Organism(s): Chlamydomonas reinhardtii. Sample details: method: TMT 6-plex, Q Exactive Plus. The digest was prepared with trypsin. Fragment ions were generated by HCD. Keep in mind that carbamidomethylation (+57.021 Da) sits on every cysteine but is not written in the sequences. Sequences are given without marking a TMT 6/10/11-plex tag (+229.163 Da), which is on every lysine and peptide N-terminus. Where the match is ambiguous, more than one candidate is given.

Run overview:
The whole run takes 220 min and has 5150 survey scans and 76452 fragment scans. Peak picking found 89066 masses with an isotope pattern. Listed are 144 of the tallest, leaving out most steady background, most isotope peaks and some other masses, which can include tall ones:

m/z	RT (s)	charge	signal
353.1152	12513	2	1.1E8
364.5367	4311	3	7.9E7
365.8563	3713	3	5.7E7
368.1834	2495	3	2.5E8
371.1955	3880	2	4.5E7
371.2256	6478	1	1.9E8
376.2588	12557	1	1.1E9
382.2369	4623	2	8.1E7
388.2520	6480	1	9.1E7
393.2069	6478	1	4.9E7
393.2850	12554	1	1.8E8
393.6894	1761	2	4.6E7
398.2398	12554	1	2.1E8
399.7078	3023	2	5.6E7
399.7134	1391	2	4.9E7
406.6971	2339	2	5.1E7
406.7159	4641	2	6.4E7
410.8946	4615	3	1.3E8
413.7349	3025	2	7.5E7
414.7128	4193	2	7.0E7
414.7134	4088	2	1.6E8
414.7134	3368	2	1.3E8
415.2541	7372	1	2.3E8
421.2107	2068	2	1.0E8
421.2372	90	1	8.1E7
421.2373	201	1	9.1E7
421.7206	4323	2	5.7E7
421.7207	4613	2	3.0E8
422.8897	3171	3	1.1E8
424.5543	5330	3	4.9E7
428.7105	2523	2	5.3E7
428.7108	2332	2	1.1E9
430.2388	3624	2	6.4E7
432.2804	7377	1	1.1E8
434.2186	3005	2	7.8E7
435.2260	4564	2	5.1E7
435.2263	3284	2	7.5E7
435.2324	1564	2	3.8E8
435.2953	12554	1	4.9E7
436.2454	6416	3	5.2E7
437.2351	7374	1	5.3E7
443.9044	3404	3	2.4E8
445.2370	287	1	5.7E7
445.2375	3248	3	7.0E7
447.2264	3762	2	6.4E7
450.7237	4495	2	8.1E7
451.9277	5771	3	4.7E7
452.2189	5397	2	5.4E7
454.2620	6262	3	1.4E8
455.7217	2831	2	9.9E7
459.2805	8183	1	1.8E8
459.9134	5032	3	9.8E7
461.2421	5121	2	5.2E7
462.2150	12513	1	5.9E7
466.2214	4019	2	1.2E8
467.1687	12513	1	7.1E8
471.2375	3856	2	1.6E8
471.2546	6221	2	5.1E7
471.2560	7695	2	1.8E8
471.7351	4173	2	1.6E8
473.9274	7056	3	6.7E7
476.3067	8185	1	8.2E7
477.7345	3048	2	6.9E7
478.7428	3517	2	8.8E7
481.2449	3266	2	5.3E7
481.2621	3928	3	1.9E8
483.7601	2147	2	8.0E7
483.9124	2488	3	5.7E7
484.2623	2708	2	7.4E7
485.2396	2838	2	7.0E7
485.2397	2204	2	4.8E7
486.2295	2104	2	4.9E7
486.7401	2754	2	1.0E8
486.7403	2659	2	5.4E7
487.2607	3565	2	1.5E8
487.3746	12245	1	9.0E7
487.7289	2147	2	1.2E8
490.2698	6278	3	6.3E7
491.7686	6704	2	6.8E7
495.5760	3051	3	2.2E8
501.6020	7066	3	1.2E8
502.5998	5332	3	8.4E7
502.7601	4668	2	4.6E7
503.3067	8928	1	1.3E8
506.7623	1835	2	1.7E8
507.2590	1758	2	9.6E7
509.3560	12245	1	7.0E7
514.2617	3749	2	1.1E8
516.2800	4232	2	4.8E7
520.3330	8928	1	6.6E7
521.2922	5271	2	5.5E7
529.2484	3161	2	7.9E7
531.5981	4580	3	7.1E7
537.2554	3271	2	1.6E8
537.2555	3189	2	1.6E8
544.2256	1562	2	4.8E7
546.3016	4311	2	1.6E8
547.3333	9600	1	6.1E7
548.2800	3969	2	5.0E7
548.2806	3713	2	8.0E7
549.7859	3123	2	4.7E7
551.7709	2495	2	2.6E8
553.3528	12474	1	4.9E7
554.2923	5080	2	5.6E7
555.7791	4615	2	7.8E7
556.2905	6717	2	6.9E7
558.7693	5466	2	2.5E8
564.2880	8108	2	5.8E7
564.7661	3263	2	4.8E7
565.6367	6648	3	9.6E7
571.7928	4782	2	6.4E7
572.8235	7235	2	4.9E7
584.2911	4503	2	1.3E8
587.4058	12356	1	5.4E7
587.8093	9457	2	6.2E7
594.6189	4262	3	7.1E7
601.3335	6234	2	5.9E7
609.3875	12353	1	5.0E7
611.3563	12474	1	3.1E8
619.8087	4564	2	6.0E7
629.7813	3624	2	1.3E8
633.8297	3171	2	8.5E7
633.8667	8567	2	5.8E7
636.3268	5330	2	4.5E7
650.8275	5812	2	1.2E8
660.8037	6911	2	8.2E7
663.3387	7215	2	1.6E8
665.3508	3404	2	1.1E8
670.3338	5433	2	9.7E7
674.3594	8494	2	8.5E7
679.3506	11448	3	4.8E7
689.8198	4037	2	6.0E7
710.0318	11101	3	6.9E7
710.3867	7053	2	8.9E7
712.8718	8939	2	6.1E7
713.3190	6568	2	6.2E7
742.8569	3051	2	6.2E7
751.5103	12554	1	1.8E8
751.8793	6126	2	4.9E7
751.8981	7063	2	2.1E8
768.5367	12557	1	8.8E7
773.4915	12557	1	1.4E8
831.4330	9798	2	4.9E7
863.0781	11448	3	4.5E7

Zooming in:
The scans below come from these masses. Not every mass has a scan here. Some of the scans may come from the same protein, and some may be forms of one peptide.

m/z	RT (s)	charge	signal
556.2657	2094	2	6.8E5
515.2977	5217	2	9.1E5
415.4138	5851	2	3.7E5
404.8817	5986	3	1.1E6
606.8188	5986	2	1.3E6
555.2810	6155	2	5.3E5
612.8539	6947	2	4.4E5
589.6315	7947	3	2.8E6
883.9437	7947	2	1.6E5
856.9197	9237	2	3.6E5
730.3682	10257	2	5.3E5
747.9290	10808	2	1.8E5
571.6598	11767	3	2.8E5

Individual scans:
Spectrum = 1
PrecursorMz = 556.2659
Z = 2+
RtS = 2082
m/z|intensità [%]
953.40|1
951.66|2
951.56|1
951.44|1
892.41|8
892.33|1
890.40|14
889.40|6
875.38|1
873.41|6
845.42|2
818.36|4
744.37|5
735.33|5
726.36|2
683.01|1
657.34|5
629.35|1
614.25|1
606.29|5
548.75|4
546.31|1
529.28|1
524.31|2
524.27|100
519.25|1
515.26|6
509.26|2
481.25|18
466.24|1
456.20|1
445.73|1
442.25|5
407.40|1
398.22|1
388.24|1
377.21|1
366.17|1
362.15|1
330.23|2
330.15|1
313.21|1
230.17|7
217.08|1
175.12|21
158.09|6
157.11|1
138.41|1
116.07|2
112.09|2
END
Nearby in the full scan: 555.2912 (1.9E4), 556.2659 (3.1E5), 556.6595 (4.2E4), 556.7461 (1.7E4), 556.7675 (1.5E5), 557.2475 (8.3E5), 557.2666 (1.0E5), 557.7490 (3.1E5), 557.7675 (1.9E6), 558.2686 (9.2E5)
Possible peptides:
  M[+15.9949]ESQSER [90%]
Annotated peaks: 175.12 y1, 519.25 y4, 606.29 y5, 735.33 y6, 377.21 b1, 157.11 y1-H2O, 158.09 y1-NH3, 442.25 b2-CH4SO, 529.28 b3-CH4SO, 657.34 b4-CH4SO, 744.37 b5-CH4SO, 873.41 b6-CH4SO, 524.27 precursor-CH4SO++, 112.09 imm(R-NH3), 230.17 intact tag

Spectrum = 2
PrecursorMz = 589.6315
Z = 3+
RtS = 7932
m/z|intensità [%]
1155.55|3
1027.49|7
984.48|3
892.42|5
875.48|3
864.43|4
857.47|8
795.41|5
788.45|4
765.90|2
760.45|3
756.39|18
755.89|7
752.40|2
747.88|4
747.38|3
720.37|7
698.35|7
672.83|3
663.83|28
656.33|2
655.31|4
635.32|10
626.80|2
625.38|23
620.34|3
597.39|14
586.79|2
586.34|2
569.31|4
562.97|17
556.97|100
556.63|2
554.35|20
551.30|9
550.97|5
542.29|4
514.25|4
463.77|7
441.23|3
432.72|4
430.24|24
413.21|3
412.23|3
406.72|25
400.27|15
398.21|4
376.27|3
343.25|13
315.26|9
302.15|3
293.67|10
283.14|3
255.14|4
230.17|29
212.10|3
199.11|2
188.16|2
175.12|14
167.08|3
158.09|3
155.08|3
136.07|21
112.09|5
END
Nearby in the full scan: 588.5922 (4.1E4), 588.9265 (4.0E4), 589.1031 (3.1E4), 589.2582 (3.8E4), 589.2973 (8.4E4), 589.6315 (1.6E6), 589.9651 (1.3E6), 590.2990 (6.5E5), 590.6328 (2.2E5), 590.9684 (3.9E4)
Possible peptides:
  LGPGAYS[+79.9663]PERPTGR [99%]
Annotated peaks: 175.12 y1, 430.24 y4, 586.34 y5, 293.67 y5++, 406.72 y7++, 343.25 b1, 400.27 b2, 554.35 b4, 625.38 b5, 788.45 b6, 158.09 y1-NH3, 412.23 y4-H2O, 413.21 y4-NH3, 569.31 y5-NH3, 698.35 y6-NH3, 795.41 y7-NH3, 398.21 y7-NH3++, 441.23 y8-H3PO4++, 586.79 y11-H3PO4++, 635.32 y12-H3PO4++, 663.83 y13-H3PO4++, 857.47 b7-H3PO4, 620.34 b10-H3PO4++, 315.26 a1, 597.39 a5, 760.45 a6, 556.97 precursor-H3PO4+++, 155.08 internal GP, 199.11 internal PT, 212.10 internal GPG, 283.14 internal GPGA, 112.09 imm(R-NH3), 136.07 imm(Y), 230.17 intact tag

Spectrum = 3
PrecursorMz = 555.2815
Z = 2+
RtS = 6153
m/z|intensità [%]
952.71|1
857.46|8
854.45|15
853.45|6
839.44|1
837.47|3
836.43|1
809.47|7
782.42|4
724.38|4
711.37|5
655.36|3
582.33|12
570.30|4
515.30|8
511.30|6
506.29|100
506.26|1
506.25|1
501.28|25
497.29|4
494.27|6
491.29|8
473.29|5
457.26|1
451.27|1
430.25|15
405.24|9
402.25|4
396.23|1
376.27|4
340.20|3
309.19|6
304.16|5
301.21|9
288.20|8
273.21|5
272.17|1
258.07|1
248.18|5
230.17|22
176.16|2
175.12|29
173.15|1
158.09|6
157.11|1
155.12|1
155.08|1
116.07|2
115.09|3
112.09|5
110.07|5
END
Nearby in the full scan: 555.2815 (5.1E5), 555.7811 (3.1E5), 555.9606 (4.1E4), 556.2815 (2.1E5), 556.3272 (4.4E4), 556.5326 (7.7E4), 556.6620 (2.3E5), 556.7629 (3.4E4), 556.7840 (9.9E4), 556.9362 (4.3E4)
Possible peptides:
  AEAPGS[+79.9663]LR [90%]
Annotated peaks: 175.12 y1, 288.20 y2, 301.21 b1, 430.25 b2, 501.28 b3, 655.36 b5, 157.11 y1-H2O, 158.09 y1-NH3, 511.30 y5-H3PO4, 582.33 y6-H3PO4, 711.37 y7-H3PO4, 724.38 b6-H3PO4, 837.47 b7-H3PO4, 273.21 a1, 402.25 a2, 473.29 a3, 506.29 precursor-H3PO4++, 155.08 internal PG, 112.09 imm(R-NH3), 230.17 intact tag

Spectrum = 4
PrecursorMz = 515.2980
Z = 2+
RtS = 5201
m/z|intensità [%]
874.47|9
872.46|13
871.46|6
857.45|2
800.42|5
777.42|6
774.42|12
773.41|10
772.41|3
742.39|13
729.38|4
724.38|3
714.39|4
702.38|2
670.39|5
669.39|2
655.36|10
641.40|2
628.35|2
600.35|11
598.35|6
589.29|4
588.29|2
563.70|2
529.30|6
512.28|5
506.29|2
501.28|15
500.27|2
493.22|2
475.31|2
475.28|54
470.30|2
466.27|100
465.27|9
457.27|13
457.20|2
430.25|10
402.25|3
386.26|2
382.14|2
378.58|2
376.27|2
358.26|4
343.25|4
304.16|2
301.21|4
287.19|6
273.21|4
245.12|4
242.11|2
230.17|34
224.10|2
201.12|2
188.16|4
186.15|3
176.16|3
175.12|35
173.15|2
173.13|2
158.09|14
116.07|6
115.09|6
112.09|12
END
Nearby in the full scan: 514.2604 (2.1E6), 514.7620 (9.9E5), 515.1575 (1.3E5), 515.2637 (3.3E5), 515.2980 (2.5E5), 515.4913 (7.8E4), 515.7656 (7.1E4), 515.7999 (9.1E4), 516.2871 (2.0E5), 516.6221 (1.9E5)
Compared with scan 3, this peptide measures about 79.97 Da lighter. Shared peaks include that scan's b1, b2, b3, b5 and y1.
Possible peptides:
  AEAPGSLR [99%]
Annotated peaks: 175.12 y1, 529.30 y5, 600.35 y6, 729.38 y7, 301.21 b1, 430.25 b2, 501.28 b3, 655.36 b5, 742.39 b6, 158.09 y1-NH3, 512.28 y5-NH3, 724.38 b6-H2O, 273.21 a1, 402.25 a2, 714.39 a6, 506.29 precursor-H2O++, 224.10 internal PGS-H2O, 242.11 internal PGS, 112.09 imm(R-NH3), 230.17 intact tag

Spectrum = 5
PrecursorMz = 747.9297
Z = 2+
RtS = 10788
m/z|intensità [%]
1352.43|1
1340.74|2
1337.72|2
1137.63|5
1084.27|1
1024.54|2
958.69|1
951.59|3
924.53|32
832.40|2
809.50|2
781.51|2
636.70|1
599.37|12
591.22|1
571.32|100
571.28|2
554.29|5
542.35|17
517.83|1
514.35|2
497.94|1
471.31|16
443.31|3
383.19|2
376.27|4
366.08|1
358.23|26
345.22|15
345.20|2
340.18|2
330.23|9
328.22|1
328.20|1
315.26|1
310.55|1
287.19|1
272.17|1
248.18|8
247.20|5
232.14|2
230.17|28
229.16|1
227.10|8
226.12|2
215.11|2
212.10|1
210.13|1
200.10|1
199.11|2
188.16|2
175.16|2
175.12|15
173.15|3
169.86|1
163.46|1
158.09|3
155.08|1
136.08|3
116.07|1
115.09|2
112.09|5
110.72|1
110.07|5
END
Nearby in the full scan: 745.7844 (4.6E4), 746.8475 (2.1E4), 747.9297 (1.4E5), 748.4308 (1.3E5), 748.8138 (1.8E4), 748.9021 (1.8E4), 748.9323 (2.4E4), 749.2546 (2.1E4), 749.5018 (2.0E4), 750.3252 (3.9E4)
Possible peptides:
  QLAGPLDPELGR [99%]
Annotated peaks: 175.12 y1, 232.14 y2, 345.22 y3, 571.32 y5, 1024.54 y10, 1137.63 y11, 358.23 b1, 471.31 b2, 542.35 b3, 599.37 b4, 809.50 b6, 924.53 b7, 158.09 y1-NH3, 215.11 y2-NH3, 328.20 y3-NH3, 554.29 y5-NH3, 330.23 a1, 443.31 a2, 514.35 a3, 781.51 a6, 155.08 internal GP, 199.11 internal PE-CO, 226.12 internal AGP, 227.10 internal PE, 340.18 internal PEL, 383.19 internal GPLD, 112.09 imm(R-NH3), 230.17 intact tag

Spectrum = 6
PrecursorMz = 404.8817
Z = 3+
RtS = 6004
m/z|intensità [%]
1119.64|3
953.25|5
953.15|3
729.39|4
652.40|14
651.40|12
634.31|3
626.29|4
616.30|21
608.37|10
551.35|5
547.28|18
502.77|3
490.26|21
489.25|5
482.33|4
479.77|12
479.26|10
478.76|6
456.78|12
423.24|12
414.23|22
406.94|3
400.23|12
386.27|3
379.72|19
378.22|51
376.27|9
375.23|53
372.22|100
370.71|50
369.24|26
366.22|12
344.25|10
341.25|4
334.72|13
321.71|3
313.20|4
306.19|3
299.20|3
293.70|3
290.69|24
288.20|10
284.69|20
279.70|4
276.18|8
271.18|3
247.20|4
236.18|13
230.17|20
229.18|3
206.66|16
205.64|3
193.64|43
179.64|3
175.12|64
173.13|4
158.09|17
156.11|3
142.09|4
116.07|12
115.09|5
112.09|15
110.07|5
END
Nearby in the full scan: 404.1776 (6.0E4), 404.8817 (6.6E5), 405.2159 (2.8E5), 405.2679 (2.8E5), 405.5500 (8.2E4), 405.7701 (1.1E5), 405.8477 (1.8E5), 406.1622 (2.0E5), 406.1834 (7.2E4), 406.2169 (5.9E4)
Possible peptides:
  RLS[+79.9663]GDSLR [99%]
Annotated peaks: 175.12 y1, 288.20 y2, 375.23 y3, 490.26 y4, 547.28 y5, 386.27 b1, 193.64 b1++, 158.09 y1-NH3, 271.18 y2-NH3, 616.30 y6-H3PO4, 729.39 y7-H3PO4, 482.33 b2-NH3, 284.69 b3-H3PO4++, 313.20 b4-H3PO4++, 370.71 b5-H3PO4++, 414.23 b6-H3PO4++, 372.22 precursor-H3PO4+++, 112.09 imm(R-NH3), 230.17 intact tag

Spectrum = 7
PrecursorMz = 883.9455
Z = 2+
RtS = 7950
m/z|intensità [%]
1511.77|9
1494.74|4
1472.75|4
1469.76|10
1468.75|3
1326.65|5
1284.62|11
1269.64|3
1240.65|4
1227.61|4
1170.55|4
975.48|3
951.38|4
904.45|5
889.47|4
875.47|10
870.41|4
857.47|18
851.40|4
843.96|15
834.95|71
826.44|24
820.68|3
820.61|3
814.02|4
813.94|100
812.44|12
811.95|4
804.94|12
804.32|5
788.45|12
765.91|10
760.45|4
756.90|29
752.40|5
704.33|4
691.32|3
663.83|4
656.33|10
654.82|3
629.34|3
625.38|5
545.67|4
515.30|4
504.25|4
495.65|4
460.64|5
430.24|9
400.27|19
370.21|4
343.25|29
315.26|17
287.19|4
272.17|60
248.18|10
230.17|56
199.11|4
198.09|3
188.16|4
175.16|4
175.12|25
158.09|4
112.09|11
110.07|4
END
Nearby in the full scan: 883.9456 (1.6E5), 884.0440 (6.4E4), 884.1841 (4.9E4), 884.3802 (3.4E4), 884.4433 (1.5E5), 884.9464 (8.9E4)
Same neutral mass as scan 2, at another charge and at about the same time. Recurring here: that scan's b1, b2, b5, b6, y1 and y4.
Possible peptides:
  LGPGAYS[+79.9663]PERPTGR [95%]
Annotated peaks: 175.12 y1, 430.24 y4, 812.44 y7, 343.25 b1, 400.27 b2, 625.38 b5, 788.45 b6, 158.09 y1-NH3, 1269.64 y12-H3PO4, 1326.65 y13-H3PO4, 663.83 y13-H3PO4++, 857.47 b7-H3PO4, 315.26 a1, 760.45 a6, 834.95 precursor-H3PO4++, 112.09 imm(R-NH3), 230.17 intact tag

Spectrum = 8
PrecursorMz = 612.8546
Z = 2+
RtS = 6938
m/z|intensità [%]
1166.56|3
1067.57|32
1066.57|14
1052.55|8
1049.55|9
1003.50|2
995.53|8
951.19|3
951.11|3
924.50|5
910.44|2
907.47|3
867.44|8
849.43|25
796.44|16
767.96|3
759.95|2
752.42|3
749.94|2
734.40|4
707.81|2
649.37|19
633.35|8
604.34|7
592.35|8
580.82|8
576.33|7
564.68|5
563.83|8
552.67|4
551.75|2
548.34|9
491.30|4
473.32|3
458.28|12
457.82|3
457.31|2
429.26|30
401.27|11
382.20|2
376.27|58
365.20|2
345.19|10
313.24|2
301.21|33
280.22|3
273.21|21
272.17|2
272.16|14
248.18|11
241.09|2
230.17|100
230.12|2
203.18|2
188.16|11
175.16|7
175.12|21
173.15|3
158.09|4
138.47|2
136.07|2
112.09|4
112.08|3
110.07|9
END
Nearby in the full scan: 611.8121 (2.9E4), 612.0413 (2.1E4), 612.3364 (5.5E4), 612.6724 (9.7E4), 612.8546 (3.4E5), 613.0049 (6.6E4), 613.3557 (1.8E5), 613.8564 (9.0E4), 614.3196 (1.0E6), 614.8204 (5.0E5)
Possible peptides:
  AQFGTDK [99%]
Annotated peaks: 376.27 y1, 491.30 y2, 592.35 y3, 649.37 y4, 796.44 y5, 924.50 y6, 301.21 b1, 429.26 b2, 576.33 b3, 633.35 b4, 734.40 b5, 849.43 b6, 907.47 y6-NH3, 273.21 a1, 401.27 a2, 548.34 a3, 604.34 precursor-NH3++, 230.17 intact tag

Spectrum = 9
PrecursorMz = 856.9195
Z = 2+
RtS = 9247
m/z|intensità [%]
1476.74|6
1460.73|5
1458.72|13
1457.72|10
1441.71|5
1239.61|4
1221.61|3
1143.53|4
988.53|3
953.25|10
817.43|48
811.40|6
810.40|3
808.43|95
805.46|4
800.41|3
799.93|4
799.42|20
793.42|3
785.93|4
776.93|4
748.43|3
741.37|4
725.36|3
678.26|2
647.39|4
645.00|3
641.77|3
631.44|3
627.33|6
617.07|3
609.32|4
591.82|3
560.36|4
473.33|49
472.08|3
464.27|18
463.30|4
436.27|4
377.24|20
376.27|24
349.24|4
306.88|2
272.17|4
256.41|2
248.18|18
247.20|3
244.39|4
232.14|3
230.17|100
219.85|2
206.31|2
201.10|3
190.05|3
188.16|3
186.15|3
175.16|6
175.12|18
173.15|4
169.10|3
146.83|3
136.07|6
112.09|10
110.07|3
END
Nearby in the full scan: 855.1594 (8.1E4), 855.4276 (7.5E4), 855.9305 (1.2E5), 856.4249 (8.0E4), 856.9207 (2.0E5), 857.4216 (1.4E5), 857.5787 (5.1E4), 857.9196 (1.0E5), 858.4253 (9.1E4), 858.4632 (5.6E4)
Possible peptides:
  FSYNS[+79.9663]GTSSPK [99%]
Annotated peaks: 376.27 y1, 473.33 y2, 560.36 y3, 647.39 y4, 748.43 y5, 805.46 y6, 377.24 b1, 464.27 b2, 627.33 b3, 741.37 b4, 988.53 y8-H3PO4, 609.32 b3-H2O, 810.40 b5-H3PO4, 349.24 a1, 436.27 a2, 136.07 imm(Y), 230.17 intact tag

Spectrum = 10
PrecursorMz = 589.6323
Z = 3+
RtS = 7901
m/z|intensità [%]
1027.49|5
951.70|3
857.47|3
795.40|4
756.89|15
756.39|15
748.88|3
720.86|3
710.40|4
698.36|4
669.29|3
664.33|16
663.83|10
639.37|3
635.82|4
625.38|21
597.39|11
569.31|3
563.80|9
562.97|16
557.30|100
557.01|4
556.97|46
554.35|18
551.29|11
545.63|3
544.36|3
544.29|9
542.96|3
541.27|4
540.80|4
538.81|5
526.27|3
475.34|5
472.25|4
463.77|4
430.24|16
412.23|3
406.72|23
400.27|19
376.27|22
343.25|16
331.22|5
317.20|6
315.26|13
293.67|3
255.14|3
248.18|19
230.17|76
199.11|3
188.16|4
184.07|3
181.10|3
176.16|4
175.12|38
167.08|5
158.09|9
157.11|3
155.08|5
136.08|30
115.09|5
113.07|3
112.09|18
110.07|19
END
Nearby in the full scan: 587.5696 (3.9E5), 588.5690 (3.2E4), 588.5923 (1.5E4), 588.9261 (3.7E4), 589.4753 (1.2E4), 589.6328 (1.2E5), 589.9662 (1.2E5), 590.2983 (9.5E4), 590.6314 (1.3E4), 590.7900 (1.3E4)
Same neutral mass as scan 7, at another charge. Recurring here: scan 7's b1, b2, b5, y1 and y4.
Possible peptides:
  LGPGAYS[+79.9663]PERPTGR [99%]
Annotated peaks: 175.12 y1, 430.24 y4, 293.67 y5++, 406.72 y7++, 343.25 b1, 400.27 b2, 554.35 b4, 625.38 b5, 157.11 y1-H2O, 158.09 y1-NH3, 412.23 y4-H2O, 569.31 y5-NH3, 698.36 y6-NH3, 795.40 y7-NH3, 663.83 y13-H3PO4++, 857.47 b7-H3PO4, 315.26 a1, 597.39 a5, 556.97 precursor-H3PO4+++, 112.09 imm(R-NH3), 136.08 imm(Y), 230.17 intact tag

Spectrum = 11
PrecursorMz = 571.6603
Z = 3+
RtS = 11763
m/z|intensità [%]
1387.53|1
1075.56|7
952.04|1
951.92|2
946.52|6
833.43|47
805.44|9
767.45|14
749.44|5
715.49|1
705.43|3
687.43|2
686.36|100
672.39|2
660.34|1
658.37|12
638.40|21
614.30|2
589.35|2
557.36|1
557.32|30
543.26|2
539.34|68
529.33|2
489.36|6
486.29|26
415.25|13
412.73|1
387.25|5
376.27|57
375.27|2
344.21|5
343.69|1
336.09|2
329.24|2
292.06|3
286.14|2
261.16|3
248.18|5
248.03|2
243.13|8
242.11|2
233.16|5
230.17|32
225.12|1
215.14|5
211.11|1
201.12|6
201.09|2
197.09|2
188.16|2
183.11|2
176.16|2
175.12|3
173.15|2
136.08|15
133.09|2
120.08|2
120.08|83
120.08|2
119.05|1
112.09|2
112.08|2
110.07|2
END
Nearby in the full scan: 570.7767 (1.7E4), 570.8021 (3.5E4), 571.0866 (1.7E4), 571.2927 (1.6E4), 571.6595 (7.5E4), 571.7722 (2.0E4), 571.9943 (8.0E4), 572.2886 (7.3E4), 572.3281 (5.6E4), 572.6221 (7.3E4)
Possible peptides:
  NAAAEFLEVYK [99%]
Annotated peaks: 376.27 y1, 539.34 y2, 638.40 y3, 767.45 y4, 344.21 b1, 415.25 b2, 486.29 b3, 557.32 b4, 686.36 b5, 833.43 b6, 946.52 b7, 1075.56 b8, 749.44 y4-H2O, 387.25 a2, 529.33 a4, 658.37 a5, 805.44 a6, 201.09 internal AE, 215.14 internal LE-CO, 225.12 internal LE-H2O, 233.16 internal FL-CO, 243.13 internal LE, 261.16 internal FL, 120.08 imm(F), 136.08 imm(Y), 230.17 intact tag

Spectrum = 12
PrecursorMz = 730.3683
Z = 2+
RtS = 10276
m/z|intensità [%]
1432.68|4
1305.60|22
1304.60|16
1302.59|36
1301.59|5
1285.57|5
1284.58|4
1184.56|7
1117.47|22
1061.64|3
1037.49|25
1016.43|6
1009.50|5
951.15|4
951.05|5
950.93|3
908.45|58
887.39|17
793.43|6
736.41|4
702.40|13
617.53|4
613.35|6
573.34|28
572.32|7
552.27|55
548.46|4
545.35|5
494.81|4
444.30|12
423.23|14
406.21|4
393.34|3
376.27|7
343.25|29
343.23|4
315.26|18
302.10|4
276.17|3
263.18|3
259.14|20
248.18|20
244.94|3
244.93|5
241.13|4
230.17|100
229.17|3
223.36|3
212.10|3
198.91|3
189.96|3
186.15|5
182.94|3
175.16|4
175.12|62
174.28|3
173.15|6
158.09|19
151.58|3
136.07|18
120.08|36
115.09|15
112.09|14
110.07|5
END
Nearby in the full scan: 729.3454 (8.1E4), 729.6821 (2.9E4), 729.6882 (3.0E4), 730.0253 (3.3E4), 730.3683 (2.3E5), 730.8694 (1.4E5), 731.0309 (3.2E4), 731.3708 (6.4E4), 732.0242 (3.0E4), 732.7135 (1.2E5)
Possible peptides:
  LTEYGDEFTR [99%]
Annotated peaks: 175.12 y1, 276.17 y2, 423.23 y3, 552.27 y4, 887.39 y7, 1016.43 y8, 1117.47 y9, 343.25 b1, 444.30 b2, 573.34 b3, 736.41 b4, 793.43 b5, 908.45 b6, 1037.49 b7, 1184.56 b8, 158.09 y1-NH3, 259.14 y2-NH3, 406.21 y3-NH3, 315.26 a1, 545.35 a3, 1009.50 a7, 302.10 internal GDE, 112.09 imm(R-NH3), 120.08 imm(F), 136.07 imm(Y), 230.17 intact tag

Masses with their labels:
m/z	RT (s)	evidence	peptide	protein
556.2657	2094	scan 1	M[+15.9949]ESQSER	Nucleoside diphosphate kinase (A8JGW5)
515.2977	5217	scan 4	AEAPGSLR	Nucleoside diphosphate kinase (A8JGW5)
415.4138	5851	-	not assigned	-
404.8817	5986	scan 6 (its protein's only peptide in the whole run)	RLS[+79.9663]GDSLR	Protein kinase domain-containing protein (A0A2K3CZC6) (rests on one peptide)
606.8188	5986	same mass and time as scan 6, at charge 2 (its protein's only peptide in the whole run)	RLS[+79.9663]GDSLR	Protein kinase domain-containing protein (A0A2K3CZC6) (rests on one peptide)
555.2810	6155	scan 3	AEAPGS[+79.9663]LR	Nucleoside diphosphate kinase (A8JGW5)
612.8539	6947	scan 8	AQFGTDK	Nucleoside diphosphate kinase (A8JGW5)
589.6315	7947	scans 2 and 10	LGPGAYS[+79.9663]PERPTGR	Uncharacterized protein (A0A2K3DFZ1)
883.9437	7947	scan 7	LGPGAYS[+79.9663]PERPTGR	Uncharacterized protein (A0A2K3DFZ1)
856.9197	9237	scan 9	FSYNS[+79.9663]GTSSPK	Uncharacterized protein (A0A2K3DFZ1)
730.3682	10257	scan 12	LTEYGDEFTR	Nucleoside diphosphate kinase (A8JGW5)
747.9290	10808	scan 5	QLAGPLDPELGR	Nucleoside diphosphate kinase (A8JGW5)
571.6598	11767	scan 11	NAAAEFLEVYK	Nucleoside diphosphate kinase (A8JGW5)

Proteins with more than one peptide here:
- Scans 1, 3, 4, 5, 8, 11 and 12: 6 peptides of Nucleoside diphosphate kinase (CHLRE_12g558700v5, A8JGW5). These scans cover residues 75-84, 87-93, 186-200, 276-286 and 325-336 of its 380 residues.
- Scans 2, 7, 9 and 10: 2 peptides of Uncharacterized protein (CHLRE_09g415650v5, A0A2K3DFZ1). These scans cover residues 415-425 and 507-520 of its 613 residues.